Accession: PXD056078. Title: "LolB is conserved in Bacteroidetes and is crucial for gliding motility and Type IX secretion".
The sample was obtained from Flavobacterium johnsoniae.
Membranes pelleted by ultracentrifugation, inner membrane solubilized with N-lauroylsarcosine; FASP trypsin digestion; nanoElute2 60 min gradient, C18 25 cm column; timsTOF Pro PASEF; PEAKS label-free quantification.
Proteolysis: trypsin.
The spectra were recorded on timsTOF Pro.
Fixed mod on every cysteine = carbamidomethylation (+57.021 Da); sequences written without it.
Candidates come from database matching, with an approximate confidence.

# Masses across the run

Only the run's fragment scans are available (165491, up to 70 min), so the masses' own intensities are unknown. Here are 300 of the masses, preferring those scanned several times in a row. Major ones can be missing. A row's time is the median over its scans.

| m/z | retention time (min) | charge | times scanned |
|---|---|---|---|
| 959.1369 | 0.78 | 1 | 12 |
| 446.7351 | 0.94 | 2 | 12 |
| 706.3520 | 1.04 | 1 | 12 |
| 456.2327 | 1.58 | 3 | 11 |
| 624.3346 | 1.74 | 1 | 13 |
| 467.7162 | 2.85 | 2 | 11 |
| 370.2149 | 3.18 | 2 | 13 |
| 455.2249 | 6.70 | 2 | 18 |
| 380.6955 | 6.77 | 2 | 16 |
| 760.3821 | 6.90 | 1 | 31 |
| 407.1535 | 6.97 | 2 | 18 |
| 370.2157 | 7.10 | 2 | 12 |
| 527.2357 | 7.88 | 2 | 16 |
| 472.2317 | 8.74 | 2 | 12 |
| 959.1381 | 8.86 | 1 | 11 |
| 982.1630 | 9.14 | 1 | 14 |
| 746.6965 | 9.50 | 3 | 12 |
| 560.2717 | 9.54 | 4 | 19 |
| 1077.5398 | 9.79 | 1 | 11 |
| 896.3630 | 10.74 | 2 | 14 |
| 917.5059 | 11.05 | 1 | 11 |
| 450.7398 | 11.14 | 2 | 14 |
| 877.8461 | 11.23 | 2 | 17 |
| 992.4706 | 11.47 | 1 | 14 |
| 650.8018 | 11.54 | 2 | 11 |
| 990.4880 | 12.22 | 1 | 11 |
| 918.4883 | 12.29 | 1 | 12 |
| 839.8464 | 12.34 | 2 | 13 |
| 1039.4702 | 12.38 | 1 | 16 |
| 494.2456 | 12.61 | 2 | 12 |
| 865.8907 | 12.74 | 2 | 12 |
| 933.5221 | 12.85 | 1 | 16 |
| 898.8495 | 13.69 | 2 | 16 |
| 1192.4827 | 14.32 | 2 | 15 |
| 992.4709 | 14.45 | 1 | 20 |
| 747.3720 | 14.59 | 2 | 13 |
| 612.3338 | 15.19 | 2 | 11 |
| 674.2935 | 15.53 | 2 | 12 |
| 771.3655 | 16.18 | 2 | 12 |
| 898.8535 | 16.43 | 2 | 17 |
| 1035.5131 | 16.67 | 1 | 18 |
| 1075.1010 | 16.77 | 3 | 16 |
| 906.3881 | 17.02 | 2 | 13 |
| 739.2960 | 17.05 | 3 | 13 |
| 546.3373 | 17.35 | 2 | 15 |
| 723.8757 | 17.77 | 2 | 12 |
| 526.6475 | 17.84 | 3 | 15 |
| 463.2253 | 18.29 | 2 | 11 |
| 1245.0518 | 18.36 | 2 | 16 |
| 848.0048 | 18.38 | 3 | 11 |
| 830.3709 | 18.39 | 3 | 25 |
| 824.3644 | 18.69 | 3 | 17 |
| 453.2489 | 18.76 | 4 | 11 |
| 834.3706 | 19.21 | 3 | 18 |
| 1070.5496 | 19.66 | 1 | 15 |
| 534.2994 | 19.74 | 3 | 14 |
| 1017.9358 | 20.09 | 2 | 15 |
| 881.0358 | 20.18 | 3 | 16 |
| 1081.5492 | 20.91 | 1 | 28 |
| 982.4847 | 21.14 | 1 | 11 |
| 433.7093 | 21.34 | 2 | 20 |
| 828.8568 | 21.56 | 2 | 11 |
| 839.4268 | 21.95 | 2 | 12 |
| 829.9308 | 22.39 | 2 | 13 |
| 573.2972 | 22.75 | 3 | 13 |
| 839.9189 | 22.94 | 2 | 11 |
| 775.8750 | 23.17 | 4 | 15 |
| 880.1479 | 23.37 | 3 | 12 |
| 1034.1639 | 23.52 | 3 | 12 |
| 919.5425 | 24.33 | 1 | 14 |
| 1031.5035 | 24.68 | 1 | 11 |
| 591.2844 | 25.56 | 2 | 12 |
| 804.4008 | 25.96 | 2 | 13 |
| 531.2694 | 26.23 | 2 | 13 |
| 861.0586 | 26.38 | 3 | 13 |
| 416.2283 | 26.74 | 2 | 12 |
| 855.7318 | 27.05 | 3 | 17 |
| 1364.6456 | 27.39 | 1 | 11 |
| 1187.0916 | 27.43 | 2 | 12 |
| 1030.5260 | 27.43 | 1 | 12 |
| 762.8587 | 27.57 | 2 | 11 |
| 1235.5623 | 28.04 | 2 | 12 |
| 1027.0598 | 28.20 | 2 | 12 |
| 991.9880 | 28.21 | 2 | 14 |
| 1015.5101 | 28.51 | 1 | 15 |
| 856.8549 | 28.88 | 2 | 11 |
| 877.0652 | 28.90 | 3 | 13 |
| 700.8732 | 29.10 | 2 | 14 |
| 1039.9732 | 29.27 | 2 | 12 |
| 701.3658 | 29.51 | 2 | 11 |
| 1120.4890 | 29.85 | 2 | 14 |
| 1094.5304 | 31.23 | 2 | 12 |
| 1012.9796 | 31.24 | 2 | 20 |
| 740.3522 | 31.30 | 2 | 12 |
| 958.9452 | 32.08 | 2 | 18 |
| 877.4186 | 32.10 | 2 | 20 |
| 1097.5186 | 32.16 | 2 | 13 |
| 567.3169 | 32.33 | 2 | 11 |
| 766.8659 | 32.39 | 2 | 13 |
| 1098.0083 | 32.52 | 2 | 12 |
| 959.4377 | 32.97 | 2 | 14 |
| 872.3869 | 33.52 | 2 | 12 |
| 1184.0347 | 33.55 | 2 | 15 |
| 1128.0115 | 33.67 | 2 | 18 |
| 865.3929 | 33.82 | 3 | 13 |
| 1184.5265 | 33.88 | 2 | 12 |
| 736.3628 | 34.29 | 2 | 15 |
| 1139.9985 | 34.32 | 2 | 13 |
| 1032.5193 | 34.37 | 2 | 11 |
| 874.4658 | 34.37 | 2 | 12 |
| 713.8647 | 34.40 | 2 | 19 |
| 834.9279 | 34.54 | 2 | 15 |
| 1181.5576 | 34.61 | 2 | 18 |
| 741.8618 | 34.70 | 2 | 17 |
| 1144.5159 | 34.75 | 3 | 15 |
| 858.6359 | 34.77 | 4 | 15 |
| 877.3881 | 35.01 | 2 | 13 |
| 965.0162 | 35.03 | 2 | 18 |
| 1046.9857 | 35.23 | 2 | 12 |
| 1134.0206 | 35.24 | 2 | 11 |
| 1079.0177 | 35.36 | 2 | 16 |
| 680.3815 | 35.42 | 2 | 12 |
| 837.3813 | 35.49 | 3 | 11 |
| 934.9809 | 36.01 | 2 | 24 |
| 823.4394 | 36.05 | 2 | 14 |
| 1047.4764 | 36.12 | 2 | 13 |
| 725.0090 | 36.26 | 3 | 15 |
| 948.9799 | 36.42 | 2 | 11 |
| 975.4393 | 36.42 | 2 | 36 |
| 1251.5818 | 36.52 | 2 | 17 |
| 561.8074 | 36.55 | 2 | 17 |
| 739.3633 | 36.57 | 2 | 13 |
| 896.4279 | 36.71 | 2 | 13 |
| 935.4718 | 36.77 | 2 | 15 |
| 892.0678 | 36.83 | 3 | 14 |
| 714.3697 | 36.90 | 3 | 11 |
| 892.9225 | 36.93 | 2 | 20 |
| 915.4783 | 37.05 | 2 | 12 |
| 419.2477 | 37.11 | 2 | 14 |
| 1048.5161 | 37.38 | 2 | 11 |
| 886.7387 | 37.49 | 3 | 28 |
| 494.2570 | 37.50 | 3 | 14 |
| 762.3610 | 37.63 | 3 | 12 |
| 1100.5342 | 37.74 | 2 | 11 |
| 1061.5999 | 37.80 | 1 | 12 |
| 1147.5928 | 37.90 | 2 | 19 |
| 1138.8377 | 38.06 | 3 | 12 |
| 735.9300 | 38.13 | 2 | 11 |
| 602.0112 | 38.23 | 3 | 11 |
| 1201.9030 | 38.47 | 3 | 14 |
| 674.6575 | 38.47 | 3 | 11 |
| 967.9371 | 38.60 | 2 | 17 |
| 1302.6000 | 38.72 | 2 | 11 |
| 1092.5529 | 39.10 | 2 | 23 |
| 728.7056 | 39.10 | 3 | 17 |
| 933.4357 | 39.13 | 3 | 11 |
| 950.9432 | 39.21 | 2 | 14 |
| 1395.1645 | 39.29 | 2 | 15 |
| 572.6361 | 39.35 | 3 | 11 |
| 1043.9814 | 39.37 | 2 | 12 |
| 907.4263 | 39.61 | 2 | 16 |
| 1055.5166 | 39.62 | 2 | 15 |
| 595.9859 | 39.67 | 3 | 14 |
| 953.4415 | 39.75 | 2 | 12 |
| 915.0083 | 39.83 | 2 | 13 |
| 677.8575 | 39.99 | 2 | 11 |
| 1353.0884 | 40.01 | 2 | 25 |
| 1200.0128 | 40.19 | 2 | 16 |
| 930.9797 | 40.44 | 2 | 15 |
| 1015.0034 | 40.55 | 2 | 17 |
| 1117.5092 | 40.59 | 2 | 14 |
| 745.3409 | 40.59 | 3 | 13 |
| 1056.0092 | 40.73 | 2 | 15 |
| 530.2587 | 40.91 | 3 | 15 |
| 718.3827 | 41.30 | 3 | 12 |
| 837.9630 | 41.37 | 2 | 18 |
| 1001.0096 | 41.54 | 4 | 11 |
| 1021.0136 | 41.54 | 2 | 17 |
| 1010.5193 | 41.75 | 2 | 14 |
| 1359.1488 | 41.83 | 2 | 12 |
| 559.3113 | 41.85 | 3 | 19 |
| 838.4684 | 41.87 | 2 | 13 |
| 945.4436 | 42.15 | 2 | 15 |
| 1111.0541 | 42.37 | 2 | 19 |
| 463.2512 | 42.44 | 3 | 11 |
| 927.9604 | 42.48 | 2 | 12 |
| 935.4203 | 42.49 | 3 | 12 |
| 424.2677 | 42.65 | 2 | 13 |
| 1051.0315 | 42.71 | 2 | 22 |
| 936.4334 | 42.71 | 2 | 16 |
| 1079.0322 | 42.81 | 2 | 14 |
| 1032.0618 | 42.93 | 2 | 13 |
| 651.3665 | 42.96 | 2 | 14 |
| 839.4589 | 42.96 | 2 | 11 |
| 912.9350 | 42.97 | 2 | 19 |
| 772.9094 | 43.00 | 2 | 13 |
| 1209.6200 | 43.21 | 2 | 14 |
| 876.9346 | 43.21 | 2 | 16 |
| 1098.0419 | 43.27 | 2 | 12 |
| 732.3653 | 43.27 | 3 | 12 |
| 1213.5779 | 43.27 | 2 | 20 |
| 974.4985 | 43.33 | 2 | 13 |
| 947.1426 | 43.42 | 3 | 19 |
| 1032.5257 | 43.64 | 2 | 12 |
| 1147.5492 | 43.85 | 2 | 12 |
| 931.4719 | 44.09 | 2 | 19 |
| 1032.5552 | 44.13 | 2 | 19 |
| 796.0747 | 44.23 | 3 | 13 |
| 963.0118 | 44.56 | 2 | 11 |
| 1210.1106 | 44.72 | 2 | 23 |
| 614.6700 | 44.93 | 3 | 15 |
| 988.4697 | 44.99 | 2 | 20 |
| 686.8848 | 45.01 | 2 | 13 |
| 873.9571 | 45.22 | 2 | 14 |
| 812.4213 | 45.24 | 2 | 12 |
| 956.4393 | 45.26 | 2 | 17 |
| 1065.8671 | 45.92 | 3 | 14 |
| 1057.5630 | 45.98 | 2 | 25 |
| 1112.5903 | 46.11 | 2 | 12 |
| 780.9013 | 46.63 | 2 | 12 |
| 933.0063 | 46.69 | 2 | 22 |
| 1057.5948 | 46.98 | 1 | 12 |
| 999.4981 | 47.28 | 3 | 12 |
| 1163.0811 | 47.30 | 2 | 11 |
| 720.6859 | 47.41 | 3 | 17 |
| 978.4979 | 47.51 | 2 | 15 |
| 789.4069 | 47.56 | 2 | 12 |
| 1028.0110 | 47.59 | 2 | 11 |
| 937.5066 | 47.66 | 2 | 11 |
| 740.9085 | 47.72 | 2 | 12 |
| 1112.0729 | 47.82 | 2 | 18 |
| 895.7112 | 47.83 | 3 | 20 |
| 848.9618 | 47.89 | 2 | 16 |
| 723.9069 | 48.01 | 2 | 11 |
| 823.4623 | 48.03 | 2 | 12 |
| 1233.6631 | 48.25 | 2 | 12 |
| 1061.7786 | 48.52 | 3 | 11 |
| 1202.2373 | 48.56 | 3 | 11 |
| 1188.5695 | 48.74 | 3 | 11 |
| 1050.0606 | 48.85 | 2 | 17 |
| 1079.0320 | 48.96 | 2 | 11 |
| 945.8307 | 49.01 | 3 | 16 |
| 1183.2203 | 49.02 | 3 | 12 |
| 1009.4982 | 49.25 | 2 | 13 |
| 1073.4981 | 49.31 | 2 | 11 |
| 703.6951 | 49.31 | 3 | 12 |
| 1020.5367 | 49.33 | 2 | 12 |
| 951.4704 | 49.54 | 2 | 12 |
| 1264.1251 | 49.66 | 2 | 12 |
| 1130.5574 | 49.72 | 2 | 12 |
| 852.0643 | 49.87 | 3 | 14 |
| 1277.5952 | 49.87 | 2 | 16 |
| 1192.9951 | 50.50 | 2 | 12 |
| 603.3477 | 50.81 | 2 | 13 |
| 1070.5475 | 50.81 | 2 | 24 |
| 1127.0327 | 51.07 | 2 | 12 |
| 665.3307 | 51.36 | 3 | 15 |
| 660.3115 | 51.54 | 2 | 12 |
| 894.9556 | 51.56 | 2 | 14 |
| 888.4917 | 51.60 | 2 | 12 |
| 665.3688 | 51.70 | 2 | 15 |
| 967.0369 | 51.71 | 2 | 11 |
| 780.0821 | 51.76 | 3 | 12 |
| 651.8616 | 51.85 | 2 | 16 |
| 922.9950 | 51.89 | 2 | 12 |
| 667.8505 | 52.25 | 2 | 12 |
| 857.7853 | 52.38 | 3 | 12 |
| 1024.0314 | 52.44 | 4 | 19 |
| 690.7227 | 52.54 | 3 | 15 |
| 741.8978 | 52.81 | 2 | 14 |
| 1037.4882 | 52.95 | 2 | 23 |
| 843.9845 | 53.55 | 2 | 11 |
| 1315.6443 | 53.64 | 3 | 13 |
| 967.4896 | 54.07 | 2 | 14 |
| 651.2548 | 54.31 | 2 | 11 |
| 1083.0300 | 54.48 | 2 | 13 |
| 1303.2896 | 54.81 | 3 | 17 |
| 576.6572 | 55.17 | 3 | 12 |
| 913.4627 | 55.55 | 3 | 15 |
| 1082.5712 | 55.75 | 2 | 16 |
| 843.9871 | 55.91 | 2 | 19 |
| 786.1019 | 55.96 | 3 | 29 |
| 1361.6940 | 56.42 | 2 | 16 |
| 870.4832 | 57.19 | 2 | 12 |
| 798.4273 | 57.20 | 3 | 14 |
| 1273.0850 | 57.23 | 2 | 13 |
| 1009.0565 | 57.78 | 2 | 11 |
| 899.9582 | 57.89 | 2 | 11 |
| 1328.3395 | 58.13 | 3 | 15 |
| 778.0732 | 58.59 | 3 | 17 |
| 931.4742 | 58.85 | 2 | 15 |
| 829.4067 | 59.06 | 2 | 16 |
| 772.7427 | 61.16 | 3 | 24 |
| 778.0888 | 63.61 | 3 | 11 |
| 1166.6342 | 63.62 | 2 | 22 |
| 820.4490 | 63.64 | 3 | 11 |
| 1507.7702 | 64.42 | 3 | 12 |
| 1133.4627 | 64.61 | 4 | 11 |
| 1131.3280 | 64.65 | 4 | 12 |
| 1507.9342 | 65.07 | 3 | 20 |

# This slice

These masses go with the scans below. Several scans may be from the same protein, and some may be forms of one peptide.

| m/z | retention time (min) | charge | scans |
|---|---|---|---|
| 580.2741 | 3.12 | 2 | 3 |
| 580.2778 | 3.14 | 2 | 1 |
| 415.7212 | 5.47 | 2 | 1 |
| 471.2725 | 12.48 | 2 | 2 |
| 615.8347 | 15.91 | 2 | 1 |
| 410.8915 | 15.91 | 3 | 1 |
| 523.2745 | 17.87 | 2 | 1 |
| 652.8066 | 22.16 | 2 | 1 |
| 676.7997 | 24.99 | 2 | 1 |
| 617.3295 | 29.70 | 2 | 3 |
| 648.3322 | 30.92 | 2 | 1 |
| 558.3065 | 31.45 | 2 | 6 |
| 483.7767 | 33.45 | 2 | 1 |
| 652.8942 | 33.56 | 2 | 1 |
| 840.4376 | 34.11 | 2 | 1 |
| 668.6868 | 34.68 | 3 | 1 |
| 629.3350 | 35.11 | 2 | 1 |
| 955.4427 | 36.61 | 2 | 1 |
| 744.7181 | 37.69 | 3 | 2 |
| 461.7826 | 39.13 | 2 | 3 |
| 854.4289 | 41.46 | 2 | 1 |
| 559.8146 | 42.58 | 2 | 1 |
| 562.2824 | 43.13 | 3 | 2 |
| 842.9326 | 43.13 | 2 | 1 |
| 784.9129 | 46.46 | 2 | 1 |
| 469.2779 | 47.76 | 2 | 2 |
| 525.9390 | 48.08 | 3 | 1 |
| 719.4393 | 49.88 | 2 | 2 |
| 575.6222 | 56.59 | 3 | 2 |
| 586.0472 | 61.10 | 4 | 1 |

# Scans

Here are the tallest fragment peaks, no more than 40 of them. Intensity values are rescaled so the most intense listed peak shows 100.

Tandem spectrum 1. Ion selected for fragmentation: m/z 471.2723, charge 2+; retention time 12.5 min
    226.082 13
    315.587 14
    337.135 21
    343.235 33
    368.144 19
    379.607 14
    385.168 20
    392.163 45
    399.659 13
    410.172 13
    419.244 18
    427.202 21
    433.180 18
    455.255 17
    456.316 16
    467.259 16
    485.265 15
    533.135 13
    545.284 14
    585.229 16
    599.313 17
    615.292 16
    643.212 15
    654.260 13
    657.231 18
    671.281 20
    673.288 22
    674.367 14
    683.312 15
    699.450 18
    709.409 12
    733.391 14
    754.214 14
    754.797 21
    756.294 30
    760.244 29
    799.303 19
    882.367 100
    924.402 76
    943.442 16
Ranked matches:
  NQDKLPVK | 90%
From: Uncharacterized protein (Fjoh_2669, A5FGG9)
Peak identities:
mz,ion
343.235,y3
699.450,y6
599.313,b5
456.316,y4
226.082,b2-NH3

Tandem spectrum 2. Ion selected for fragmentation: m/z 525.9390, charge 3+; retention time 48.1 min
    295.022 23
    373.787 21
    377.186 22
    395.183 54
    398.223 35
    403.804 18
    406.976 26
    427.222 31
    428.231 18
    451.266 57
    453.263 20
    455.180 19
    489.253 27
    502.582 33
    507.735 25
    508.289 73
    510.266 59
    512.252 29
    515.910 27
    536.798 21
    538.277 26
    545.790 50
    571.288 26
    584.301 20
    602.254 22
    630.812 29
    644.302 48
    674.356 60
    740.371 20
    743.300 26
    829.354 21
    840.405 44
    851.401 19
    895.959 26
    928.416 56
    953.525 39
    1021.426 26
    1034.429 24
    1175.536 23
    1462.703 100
Ranked matches:
  LDAWHIFNAGYLR | 99%
From: Sulfotransferase family protein (SAMN05444388_102592, A0A1M5JLA6)
Peak identities:
mz,ion
1462.703,y12
508.289,y4
674.356,y11²⁺
451.266,y3
395.183,int. AWH
545.790,y9²⁺
953.525,y8
584.301,int. WHIF

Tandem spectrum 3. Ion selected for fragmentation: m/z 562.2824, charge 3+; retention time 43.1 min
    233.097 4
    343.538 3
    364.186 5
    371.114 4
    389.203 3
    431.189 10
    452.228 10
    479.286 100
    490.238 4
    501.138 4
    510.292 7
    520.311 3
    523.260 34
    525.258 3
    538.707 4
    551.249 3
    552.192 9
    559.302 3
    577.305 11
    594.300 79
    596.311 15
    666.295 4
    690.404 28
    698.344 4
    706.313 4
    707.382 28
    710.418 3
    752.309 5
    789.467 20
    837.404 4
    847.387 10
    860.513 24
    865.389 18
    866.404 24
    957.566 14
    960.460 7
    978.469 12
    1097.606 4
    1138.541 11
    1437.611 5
Ranked matches:
  LLSYASDDLLAAYNR | 90%
From: RagB/SusD domain protein (Fjoh_4672, A5FAV5)
Peak identities:
mz,ion
594.300,y5
523.260,y4
707.382,y6
865.389,b8
978.469,b9
847.387,b8-H2O
452.228,y3
960.460,b9-H2O
364.186,int. LSY

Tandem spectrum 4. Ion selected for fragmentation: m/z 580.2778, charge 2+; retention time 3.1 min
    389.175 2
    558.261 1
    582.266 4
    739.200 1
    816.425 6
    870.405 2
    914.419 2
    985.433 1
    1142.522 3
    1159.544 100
Ranked matches:
  NNDQIREDR | 90%
From: Uncharacterized protein (SAMN05444388_10959, A0A1M6P4B0)
Peak identities:
mz,ion
1159.544,precursor
816.425,y6
870.405,b7
914.419,y7-NH3
558.261,y4-NH3
985.433,b8

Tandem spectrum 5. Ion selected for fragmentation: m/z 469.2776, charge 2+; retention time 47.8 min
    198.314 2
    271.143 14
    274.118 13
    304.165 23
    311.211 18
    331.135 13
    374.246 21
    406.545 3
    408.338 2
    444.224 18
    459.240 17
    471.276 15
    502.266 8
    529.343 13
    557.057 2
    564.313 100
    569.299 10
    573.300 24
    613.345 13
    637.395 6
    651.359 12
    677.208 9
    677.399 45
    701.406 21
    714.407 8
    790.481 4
Ranked matches:
  FLLFIER | 95%
From: Glycosyltransferase family 4 (Fjoh_1038, A5FL46)
Peak identities:
mz,ion
564.313,y4
677.399,y5
304.165,y2
374.246,b3
790.481,y6

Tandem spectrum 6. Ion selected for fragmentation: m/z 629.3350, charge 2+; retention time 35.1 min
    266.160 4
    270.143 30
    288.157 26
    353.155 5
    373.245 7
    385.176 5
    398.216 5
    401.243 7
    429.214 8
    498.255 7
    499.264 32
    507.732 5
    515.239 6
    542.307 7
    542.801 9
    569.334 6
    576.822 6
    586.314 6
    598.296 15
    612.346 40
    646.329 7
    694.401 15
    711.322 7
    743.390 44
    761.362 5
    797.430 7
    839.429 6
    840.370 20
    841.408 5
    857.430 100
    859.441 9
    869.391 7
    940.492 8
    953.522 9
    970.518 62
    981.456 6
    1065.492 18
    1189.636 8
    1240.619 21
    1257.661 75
Ranked matches:
  SSLINMITNHK | 99%
From: Probable GTP-binding protein EngB (engB, A5FIZ1)
Peak identities:
mz,ion
857.430,y7
1257.661,precursor
970.518,y8
743.390,y6
612.346,y5
499.264,y4
270.143,b3-H2O
288.157,b3
429.214,y7²⁺
498.255,b5-NH3
646.329,b6
401.243,b4
542.307,y9²⁺
373.245,a4
576.822,y10-H2O²⁺
839.429,y7-H2O
398.216,y3
266.160,y2-H2O

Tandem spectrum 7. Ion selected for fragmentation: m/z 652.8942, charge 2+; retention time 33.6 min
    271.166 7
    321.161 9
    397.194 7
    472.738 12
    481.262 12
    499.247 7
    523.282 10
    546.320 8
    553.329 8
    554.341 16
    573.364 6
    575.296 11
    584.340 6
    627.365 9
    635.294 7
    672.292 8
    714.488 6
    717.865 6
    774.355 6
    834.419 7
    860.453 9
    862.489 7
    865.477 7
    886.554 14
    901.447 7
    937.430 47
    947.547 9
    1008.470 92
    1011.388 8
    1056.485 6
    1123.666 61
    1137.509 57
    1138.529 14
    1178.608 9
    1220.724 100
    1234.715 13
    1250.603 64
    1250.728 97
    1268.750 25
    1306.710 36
Ranked matches: no confident match

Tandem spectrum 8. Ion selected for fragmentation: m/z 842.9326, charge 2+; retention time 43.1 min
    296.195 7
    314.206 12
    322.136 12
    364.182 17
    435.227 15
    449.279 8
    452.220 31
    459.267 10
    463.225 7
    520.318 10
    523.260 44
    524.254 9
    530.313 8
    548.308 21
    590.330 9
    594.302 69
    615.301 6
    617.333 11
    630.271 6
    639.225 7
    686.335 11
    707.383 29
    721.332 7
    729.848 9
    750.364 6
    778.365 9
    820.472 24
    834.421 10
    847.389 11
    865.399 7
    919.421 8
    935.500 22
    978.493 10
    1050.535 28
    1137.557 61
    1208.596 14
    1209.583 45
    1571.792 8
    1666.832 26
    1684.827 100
Same neutral mass as scan 3, in a different charge state and at about the same time. The peaks in common include that scan's b8, y3, y4, y5 and y6.
Ranked matches:
  LLSYASDDLLAAYNR | 99%
From: RagB/SusD domain protein (Fjoh_4672, A5FAV5)
Peak identities:
mz,ion
594.302,y5
1137.557,y10
523.260,y4
452.220,y3
707.383,y6
1050.535,y9
820.472,y7
935.500,y8
548.308,b5
435.227,int. LSYA
1208.596,y11
314.206,b3
847.389,b8-H2O
686.335,y12²⁺
617.333,b6-H2O
834.421,precursor-NH3²⁺
978.493,b9
520.318,a5
459.267,b4-H2O
729.848,y13²⁺
1571.792,y14
865.399,b8
296.195,b3-H2O
721.332,y13-NH3²⁺
750.364,b7

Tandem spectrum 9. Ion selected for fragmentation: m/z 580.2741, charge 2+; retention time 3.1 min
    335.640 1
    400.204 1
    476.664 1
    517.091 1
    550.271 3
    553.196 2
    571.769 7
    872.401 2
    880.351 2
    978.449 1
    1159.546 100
Ranked matches:
  NNDQIREDR | 60%
From: Uncharacterized protein (SAMN05444388_10959, A0A1M6P4B0), if the peptide is right
Peak identities:
mz,ion
1159.546,precursor
571.769,precursor-NH3²⁺
400.204,y6-NH3²⁺

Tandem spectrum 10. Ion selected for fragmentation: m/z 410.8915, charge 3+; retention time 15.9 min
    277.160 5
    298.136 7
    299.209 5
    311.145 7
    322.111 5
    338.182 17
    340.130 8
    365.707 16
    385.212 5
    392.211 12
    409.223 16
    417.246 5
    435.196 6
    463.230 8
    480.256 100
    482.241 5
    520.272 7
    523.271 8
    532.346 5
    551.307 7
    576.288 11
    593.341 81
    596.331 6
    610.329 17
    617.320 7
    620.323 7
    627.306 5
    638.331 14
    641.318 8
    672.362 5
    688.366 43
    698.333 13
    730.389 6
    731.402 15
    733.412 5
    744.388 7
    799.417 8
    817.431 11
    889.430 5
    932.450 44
Ranked matches:
  GKIDSHIAAYR | 99%
From: Probable GTP-binding protein EngB (engB, A5FIZ1)
Peak identities:
mz,ion
480.256,y4
593.341,y5
932.450,y8
338.182,y2
610.329,a6
365.707,y6²⁺
409.223,y3
638.331,b6
817.431,y7
799.417,y7-H2O
523.271,y9²⁺
463.230,y4-NH3
520.272,b10-NH3²⁺
620.323,b6-H2O
730.389,y6
299.209,b3
733.412,b7-H2O

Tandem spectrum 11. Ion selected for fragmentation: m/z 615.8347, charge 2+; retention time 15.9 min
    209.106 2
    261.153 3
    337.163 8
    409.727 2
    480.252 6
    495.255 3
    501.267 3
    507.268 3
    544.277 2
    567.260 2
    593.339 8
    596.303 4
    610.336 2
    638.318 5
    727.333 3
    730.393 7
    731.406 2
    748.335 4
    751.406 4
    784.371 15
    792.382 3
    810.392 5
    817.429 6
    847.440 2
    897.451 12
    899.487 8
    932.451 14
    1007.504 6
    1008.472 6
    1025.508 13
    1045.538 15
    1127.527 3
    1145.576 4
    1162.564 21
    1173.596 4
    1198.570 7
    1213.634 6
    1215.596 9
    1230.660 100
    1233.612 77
The same neutral mass as scan 10, in a different charge state and at about the same time. Shared peaks include scan 10's b6, y4, y5, y6, y7 and y8.
Ranked matches:
  GKIDSHIAAYR | 99%
From: Probable GTP-binding protein EngB (engB, A5FIZ1)
Peak identities:
mz,ion
1230.660,precursor
1045.538,y9
932.451,y8
593.339,y5
730.393,y6
817.429,y7
480.252,y4
638.318,b6
751.406,b7
501.267,b5

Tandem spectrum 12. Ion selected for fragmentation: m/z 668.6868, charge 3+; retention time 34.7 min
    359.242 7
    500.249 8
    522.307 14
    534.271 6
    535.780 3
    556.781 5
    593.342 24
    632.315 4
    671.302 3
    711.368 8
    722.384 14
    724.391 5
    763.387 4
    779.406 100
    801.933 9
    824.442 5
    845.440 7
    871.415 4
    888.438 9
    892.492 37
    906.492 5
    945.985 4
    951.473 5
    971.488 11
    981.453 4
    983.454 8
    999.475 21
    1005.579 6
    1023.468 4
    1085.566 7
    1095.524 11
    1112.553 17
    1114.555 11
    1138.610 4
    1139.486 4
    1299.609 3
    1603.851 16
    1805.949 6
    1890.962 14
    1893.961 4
Ranked matches:
  LSNSPEKDQLIGEAYALR | 99%
From: RagB/SusD domain protein (Fjoh_4672, A5FAV5)
Peak identities:
mz,ion
779.406,y7
892.492,y8
593.342,y5
999.475,b9
1112.553,b10
722.384,y6
522.307,y4
1890.962,y17
1095.524,b10-NH3
971.488,a9
801.933,y14²⁺
500.249,b9²⁺
711.368,int. PEKDQL
845.440,y15²⁺
359.242,y3
1005.579,y9
556.781,b10²⁺
871.415,b8
945.985,y17²⁺
981.453,b9-H2O

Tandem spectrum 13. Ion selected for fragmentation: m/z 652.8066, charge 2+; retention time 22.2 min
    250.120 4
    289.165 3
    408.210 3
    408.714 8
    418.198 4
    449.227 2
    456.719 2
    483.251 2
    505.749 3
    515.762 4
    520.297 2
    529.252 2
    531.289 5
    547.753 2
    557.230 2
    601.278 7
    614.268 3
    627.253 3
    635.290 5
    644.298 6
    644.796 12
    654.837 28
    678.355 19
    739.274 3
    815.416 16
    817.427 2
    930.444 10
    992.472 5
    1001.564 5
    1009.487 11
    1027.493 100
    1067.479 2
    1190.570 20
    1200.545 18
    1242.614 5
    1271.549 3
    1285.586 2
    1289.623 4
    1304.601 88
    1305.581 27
Ranked matches:
  NYPDHFIENR | 99%
From: Glycosyltransferase family 4 (Fjoh_1038, A5FL46)
Peak identities:
mz,ion
1027.493,y8
1304.601,precursor
1190.570,y9
678.355,y5
815.416,y6
1009.487,y8-H2O
930.444,y7
644.298,precursor-NH3²⁺
531.289,y4
250.120,a2
418.198,y3
408.210,y6²⁺
289.165,y2
627.253,b5
456.719,y7-H2O²⁺
557.230,b9-NH3²⁺

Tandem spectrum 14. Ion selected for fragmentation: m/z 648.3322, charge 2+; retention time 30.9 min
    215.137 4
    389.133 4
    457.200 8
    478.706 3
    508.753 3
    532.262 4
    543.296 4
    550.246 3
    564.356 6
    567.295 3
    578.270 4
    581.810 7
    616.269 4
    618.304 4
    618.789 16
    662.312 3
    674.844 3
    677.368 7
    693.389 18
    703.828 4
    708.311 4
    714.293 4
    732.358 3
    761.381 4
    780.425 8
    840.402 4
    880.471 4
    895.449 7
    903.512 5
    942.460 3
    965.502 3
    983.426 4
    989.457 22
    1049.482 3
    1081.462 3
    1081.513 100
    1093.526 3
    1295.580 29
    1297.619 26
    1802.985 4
Ranked matches:
  TIGEDSELIYR | 99%
From: Uncharacterized protein (SAMN05444388_10959, A0A1M6P4B0)
Peak identities:
mz,ion
1081.513,y9
693.389,y5
780.425,y6
895.449,y7
564.356,y4
532.262,y9-H2O²⁺
215.137,b2
714.293,b7-H2O

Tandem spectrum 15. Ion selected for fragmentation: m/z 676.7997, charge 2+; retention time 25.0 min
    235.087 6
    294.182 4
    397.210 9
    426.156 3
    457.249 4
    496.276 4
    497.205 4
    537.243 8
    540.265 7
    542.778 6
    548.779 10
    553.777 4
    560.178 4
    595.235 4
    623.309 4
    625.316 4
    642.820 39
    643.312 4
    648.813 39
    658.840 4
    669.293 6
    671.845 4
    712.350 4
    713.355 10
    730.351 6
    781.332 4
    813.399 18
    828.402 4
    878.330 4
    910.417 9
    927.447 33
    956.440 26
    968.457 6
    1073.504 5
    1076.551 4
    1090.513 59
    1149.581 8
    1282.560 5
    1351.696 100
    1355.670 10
Ranked matches:
  MMYNTTDVSYK | 99%
From: MFS transporter (BKM63_08025, A0A1J7CMN7)
Peak identities:
mz,ion
1090.513,y9
927.447,y8
813.399,y7
910.417,y8-NH3
397.210,y3
537.243,y9-NH3²⁺
496.276,y4
712.350,y6
426.156,b3

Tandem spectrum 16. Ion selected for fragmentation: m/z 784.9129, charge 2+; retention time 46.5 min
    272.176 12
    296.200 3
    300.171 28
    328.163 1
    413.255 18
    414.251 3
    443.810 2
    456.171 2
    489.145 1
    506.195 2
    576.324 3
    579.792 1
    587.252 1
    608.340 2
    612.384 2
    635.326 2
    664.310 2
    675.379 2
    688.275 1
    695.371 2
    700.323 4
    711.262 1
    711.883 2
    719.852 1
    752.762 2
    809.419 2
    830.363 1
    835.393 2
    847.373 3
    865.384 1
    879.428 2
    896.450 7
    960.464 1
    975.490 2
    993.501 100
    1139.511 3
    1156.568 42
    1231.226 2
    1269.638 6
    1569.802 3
Ranked matches:
  LWIYPSNSSNIFK | 99%
From: Glycosyltransferase family 4 (Fjoh_1038, A5FL46)
Peak identities:
mz,ion
993.501,y9
1156.568,y10
300.171,b2
413.255,b3
272.176,a2
896.450,y8
1269.638,y11
576.324,b4
608.340,y5
695.371,y6
635.326,y11²⁺
809.419,y7
879.428,y8-NH3
975.490,y9-H2O
719.852,y12-NH3²⁺

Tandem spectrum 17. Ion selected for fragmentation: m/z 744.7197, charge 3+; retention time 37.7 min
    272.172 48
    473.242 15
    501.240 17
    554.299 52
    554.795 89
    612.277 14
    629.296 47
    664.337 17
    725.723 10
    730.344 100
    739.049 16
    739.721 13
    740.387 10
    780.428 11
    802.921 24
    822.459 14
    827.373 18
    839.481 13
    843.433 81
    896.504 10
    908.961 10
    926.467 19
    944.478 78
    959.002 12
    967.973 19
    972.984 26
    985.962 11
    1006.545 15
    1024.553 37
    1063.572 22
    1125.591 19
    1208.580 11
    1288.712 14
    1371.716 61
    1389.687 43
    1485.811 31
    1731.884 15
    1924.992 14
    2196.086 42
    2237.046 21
Ranked matches:
  QIVHTFLGQTYTLTQNDPR | 99%
From: RagB/SusD domain protein (Fjoh_4672, A5FAV5)
Peak identities:
mz,ion
730.344,y6
554.795,b10-NH3²⁺
843.433,y7
944.478,y8
1371.716,b12-H2O
554.299,b10-H2O²⁺
272.172,y2
629.296,y5
1024.553,b9
1125.591,b10
926.467,y8-H2O
501.240,y4
664.337,y17³⁺
739.049,precursor-NH3³⁺
1006.545,b9-H2O
1731.884,b15
822.459,b7-NH3
612.277,y5-NH3
839.481,b7
1208.580,y10
896.504,b8

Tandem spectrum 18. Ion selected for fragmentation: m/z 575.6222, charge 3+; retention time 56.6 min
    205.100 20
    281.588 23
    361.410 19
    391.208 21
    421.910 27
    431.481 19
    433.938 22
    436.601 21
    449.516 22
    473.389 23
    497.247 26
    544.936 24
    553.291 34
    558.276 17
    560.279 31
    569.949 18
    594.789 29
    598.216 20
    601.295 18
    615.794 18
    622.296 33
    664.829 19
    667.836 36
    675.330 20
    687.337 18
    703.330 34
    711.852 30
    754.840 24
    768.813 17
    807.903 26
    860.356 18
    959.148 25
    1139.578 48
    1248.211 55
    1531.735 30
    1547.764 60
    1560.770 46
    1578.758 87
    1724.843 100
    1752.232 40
Ranked matches: none found

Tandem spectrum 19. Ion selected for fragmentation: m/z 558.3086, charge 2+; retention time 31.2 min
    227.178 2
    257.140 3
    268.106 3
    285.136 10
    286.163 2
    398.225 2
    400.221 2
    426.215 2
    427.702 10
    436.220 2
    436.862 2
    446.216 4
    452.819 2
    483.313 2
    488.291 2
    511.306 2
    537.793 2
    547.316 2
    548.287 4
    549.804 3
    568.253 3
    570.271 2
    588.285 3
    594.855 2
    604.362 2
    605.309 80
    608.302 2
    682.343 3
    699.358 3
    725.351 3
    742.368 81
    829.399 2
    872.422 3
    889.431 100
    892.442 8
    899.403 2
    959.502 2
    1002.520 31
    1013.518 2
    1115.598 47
Ranked matches:
  IIFHGMLER | 99%
From: Glycosyltransferase family 4 (Fjoh_1038, A5FL46)
Peak identities:
mz,ion
889.431,y7
742.368,y6
605.309,y5
1115.598,precursor
1002.520,y8
285.136,int. FH
548.287,y4
699.358,b6
872.422,y7-NH3
257.140,int. FH-CO
588.285,y5-NH3
725.351,y6-NH3
436.220,y7-H2O²⁺
400.221,y3-NH3
227.178,b2
511.306,b4

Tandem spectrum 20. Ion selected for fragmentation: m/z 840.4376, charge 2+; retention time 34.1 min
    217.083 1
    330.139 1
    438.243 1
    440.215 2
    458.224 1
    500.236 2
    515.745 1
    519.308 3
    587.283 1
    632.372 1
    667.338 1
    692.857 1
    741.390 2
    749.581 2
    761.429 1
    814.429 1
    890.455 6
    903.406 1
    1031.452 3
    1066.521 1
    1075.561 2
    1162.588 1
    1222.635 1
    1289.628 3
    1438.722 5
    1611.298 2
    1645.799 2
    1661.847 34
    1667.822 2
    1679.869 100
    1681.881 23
Ranked matches:
  QISEFGKEEIQIMK | 90%
From: Glycosyltransferase family 4 (Fjoh_1038, A5FL46)
Peak identities:
mz,ion
890.455,y7
1438.722,y12
1031.452,b9-NH3
1289.628,b11
1075.561,y9
440.215,b4-H2O
632.372,y5
458.224,b4
667.338,y11-H2O²⁺
761.429,y6
692.857,b12-H2O²⁺
1222.635,y10
587.283,b5-H2O
515.745,b9-H2O²⁺

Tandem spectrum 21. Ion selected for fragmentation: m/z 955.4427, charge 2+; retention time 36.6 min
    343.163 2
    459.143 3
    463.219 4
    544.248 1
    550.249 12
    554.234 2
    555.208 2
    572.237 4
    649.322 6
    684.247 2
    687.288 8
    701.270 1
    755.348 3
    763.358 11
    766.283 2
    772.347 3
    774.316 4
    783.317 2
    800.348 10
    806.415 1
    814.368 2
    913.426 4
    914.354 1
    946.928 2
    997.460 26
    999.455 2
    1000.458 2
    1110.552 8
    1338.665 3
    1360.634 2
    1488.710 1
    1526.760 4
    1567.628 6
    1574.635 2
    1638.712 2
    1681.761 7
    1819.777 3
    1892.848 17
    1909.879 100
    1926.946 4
Ranked matches:
  VENNDDIISFNVSDNSK | 99%
From: Uncharacterized protein (Fjoh_2669, A5FGG9)
Peak identities:
mz,ion
1909.879,precursor
997.460,y9
550.249,y5
763.358,y7
800.348,b7
1110.552,y10
1681.761,y15
649.322,y6
463.219,y4
572.237,b5
913.426,b8
772.347,a7
1338.665,y12
555.208,b5-NH3
946.928,precursor-NH3²⁺
783.317,b7-NH3
1000.458,b9
343.163,b3
1360.634,b12

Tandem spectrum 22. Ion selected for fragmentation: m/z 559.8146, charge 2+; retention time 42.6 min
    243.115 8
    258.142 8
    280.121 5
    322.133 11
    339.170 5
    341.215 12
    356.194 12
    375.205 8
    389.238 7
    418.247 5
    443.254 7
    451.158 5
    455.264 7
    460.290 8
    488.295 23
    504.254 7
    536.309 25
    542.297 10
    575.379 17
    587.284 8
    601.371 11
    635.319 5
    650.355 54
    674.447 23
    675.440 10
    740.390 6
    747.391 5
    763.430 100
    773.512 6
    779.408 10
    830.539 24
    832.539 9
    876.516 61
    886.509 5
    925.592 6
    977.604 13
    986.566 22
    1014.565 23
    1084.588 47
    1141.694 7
Ranked matches:
  NQILNFLEK | 99%
From: Glycosyltransferase family 4 (Fjoh_1038, A5FL46)
Peak identities:
mz,ion
763.430,y6
876.516,y7
650.355,y5
536.309,y4
986.566,y8-H2O
356.194,b3
375.205,int. LNF
258.142,y2-H2O
389.238,y3
339.170,b3-NH3
Further peaks fit a co-eluting peptide: AAFGVVLITTK, 2+, precursor 560.34. Ions: y5 575.379, y6 674.447, y7 773.512, y8 830.539, y9 977.604

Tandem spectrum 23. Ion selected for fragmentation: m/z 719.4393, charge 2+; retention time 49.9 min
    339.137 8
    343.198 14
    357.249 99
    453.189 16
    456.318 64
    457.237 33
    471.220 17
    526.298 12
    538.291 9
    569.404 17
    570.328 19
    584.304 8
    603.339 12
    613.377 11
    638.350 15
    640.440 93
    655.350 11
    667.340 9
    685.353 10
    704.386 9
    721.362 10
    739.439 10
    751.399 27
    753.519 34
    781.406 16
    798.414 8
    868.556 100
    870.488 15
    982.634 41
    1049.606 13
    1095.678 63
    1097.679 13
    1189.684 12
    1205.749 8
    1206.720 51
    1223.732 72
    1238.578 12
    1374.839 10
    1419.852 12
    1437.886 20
Ranked matches:
  TLQNLDIALVPLK | 99%
From: Glycosyltransferase family 4 (Fjoh_1038, A5FL46)
Peak identities:
mz,ion
868.556,y8
357.249,y3
640.440,y6
1223.732,y11
456.318,y4
1095.678,y10
1206.720,y11-NH3
753.519,y7
457.237,b4
570.328,b5
471.220,int. QNLD
569.404,y5
781.406,b7-NH3
343.198,b3
685.353,b6
667.340,b6-H2O

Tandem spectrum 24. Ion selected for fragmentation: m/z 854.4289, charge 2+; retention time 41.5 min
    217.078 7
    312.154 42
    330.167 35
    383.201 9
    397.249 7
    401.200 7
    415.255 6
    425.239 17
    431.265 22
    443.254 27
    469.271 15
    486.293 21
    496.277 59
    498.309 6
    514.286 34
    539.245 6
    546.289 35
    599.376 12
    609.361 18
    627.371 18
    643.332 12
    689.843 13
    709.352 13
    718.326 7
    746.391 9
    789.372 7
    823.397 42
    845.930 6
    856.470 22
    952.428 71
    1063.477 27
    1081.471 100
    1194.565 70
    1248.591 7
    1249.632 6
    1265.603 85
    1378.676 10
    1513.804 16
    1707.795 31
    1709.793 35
Ranked matches:
  ESILALEENYDNGLK | 99%
From: RagB/SusD domain protein (Fjoh_4672, A5FAV5)
Peak identities:
mz,ion
1081.471,y9
1265.603,y11
952.428,y8
1194.565,y10
496.277,b5-H2O
823.397,y7
312.154,b3-H2O
546.289,y5
330.167,b3
514.286,b5
443.254,b4
1063.477,y9-H2O
431.265,y4
486.293,a5
627.371,b6
609.361,b6-H2O
425.239,b4-H2O
689.843,y12²⁺
709.352,y6
599.376,a6
1378.676,y12
746.391,y13²⁺
1248.591,y11-NH3
217.078,b2
415.255,a4

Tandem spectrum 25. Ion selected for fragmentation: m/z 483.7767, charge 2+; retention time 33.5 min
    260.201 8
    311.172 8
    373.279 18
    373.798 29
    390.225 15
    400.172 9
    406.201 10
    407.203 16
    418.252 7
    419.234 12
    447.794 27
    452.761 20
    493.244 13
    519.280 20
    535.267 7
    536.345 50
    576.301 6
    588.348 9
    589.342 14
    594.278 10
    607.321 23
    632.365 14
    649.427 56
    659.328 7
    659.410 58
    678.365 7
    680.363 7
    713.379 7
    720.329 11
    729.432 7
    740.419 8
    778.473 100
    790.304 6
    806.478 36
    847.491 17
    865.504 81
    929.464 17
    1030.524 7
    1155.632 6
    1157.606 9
Ranked matches:
  TSELYLIK | 99%
From: RagB/SusD domain protein (Fjoh_4672, A5FAV5)
Peak identities:
mz,ion
778.473,y6
865.504,y7
649.427,y5
536.345,y4
519.280,int. ELYL
373.279,y3
847.491,y7-H2O
406.201,int. ELY
594.278,b5

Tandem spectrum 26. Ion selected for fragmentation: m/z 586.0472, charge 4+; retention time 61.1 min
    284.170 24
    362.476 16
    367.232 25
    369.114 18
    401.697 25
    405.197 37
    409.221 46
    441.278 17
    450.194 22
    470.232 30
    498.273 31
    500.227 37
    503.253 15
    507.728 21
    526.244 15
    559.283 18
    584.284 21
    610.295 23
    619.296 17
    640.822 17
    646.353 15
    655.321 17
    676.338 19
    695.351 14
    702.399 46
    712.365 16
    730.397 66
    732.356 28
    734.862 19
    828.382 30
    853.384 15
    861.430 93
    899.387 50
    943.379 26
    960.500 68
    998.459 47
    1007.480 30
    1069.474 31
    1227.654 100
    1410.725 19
Ranked matches: unknown

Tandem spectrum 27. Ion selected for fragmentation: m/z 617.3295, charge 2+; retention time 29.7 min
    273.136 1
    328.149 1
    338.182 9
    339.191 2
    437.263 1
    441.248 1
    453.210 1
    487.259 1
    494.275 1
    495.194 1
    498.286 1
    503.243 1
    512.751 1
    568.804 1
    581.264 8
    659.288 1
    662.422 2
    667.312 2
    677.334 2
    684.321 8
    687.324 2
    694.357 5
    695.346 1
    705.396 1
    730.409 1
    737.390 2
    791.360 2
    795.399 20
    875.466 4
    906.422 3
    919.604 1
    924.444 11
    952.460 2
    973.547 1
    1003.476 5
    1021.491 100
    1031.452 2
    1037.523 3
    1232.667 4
Ranked matches:
  VIPETLQDYR | 99%
From: RagB/SusD domain protein (Fjoh_4672, A5FAV5)
Peak identities:
mz,ion
1021.491,y8
795.399,y6
924.444,y7
338.182,y2
684.321,int. PETLQD
581.264,y4
694.357,y5
1003.476,y8-H2O
906.422,y7-H2O
677.334,y5-NH3
328.149,int. PET
453.210,y3

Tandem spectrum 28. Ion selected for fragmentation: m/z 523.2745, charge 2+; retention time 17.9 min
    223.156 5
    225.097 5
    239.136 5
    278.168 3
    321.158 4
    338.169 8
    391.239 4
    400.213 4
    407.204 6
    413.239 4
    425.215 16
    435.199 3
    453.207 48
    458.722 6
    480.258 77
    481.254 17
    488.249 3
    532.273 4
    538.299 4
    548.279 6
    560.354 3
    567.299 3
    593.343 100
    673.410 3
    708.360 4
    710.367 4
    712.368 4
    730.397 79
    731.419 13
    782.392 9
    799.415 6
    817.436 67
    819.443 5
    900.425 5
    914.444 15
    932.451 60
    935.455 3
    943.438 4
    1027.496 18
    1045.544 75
Compared with scan 10, this peptide measures about 185.12 Da lighter. The peaks in common include scan 10's y4, y5, y6, y7 and y8. Shifted by that mass: scan 10's b6 to 453.207 (b4 here).
Ranked matches:
  IDSHIAAYR | 99%
From: Probable GTP-binding protein EngB (engB, A5FIZ1)
Peak identities:
mz,ion
593.343,y5
730.397,y6
480.258,y4
1045.544,precursor
817.436,y7
932.451,y8
453.207,b4
425.215,a4
914.444,y8-H2O
548.279,b5-H2O
799.415,y7-H2O
225.097,int. SH
708.360,b7
321.158,y2-NH3
400.213,y7-H2O²⁺
435.199,b4-H2O

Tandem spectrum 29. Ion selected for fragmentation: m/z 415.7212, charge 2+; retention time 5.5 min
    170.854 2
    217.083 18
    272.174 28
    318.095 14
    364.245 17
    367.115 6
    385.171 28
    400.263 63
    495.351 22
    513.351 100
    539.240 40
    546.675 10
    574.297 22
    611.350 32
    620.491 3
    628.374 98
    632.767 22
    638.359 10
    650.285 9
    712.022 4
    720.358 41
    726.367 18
Ranked matches:
  SDDLKPR | 99%
From: Uncharacterized protein (SAMN05444388_10959, A0A1M6P4B0)
Peak identities:
mz,ion
513.351,y4
628.374,y5
400.263,y3
611.350,y5-NH3
272.174,y2
726.367,y6-NH3
318.095,b3

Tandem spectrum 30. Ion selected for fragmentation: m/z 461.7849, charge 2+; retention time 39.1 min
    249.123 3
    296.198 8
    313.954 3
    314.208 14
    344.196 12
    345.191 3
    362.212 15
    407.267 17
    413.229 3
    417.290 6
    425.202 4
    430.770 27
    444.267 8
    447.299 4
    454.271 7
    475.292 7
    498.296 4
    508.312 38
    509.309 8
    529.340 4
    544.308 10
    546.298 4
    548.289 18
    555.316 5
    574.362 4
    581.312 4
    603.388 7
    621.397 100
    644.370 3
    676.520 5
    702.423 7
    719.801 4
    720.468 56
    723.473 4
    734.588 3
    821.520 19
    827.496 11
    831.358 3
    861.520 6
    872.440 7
Ranked matches:
  TTVLTFIK | 99%
From: RagB/SusD domain protein (Fjoh_4672, A5FAV5)
Peak identities:
mz,ion
621.397,y5
720.468,y6
508.312,y4
821.520,y7
407.267,y3
314.208,int. TVL
296.198,int. TVL-H2O
603.388,y5-H2O
475.292,int. LTFI
498.296,b5-H2O
249.123,int. TF

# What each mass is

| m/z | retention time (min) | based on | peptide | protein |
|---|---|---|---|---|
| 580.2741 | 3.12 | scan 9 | NNDQIREDR (uncertain) | Uncharacterized protein (A0A1M6P4B0), if the peptide is right |
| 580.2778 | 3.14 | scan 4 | NNDQIREDR | Uncharacterized protein (A0A1M6P4B0) |
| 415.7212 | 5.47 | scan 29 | SDDLKPR | Uncharacterized protein (A0A1M6P4B0) |
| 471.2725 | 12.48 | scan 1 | NQDKLPVK | Uncharacterized protein (A5FGG9) |
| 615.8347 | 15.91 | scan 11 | GKIDSHIAAYR | engB |
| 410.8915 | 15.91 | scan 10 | GKIDSHIAAYR | engB |
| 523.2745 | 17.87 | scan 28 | IDSHIAAYR | engB |
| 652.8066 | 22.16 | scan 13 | NYPDHFIENR | Glycosyltransferase family 4 (A5FL46) |
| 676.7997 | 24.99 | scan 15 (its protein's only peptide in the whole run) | MMYNTTDVSYK | MFS transporter (A0A1J7CMN7) (rests on one peptide) |
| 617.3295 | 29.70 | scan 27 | VIPETLQDYR | RagB/SusD domain protein (A5FAV5) |
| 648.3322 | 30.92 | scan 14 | TIGEDSELIYR | Uncharacterized protein (A0A1M6P4B0) |
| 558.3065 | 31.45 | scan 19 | IIFHGMLER | Glycosyltransferase family 4 (A5FL46) |
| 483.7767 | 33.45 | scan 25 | TSELYLIK | RagB/SusD domain protein (A5FAV5) |
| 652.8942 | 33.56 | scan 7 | unassigned | - |
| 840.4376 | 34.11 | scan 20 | QISEFGKEEIQIMK | Glycosyltransferase family 4 (A5FL46) |
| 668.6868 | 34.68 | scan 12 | LSNSPEKDQLIGEAYALR | RagB/SusD domain protein (A5FAV5) |
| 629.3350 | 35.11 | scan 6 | SSLINMITNHK | engB |
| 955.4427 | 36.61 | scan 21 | VENNDDIISFNVSDNSK | Uncharacterized protein (A5FGG9) |
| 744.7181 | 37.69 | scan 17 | QIVHTFLGQTYTLTQNDPR | RagB/SusD domain protein (A5FAV5) |
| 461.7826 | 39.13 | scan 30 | TTVLTFIK | RagB/SusD domain protein (A5FAV5) |
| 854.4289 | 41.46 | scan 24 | ESILALEENYDNGLK | RagB/SusD domain protein (A5FAV5) |
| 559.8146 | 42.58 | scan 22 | NQILNFLEK | Glycosyltransferase family 4 (A5FL46) |
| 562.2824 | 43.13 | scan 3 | LLSYASDDLLAAYNR | RagB/SusD domain protein (A5FAV5) |
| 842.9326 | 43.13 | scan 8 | LLSYASDDLLAAYNR | RagB/SusD domain protein (A5FAV5) |
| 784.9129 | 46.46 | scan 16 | LWIYPSNSSNIFK | Glycosyltransferase family 4 (A5FL46) |
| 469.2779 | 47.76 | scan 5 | FLLFIER | Glycosyltransferase family 4 (A5FL46) |
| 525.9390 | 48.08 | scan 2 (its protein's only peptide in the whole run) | LDAWHIFNAGYLR | Sulfotransferase family protein (A0A1M5JLA6) (rests on one peptide) |
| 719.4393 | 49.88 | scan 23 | TLQNLDIALVPLK | Glycosyltransferase family 4 (A5FL46) |
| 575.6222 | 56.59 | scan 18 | unassigned | - |
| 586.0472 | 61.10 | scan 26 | unassigned | - |

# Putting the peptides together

- Scans 1 and 21: 2 peptides of Uncharacterized protein (Fjoh_2669, A5FGG9). These scans cover residues 42-58 and 113-120 of its 131 residues.
- Scans 3, 8, 12, 17, 24, 25, 27 and 30: 7 peptides of RagB/SusD domain protein (Fjoh_4672, A5FAV5). These scans cover residues 32-41, 119-136, 263-292, 325-332, 347-354 and 406-424 of its 440 residues.
- Scans 4, 14 and 29: 3 peptides of Uncharacterized protein (SAMN05444388_10959, A0A1M6P4B0). These scans cover residues 2-8, 16-24 and 27-37 of its 111 residues. Scan 9 may belong here too.
- Scans 5, 13, 16, 19, 20, 22 and 23: 7 peptides of Glycosyltransferase family 4 (Fjoh_1038, A5FL46). These scans cover residues 72-84, 160-166, 200-209, 260-268, 274-282, 288-300 and 356-369 of its 395 residues.
- Scans 6, 10, 11 and 28: 3 peptides of Probable GTP-binding protein EngB (engB, A5FIZ1). These scans cover residues 37-47 and 150-160 of its 210 residues.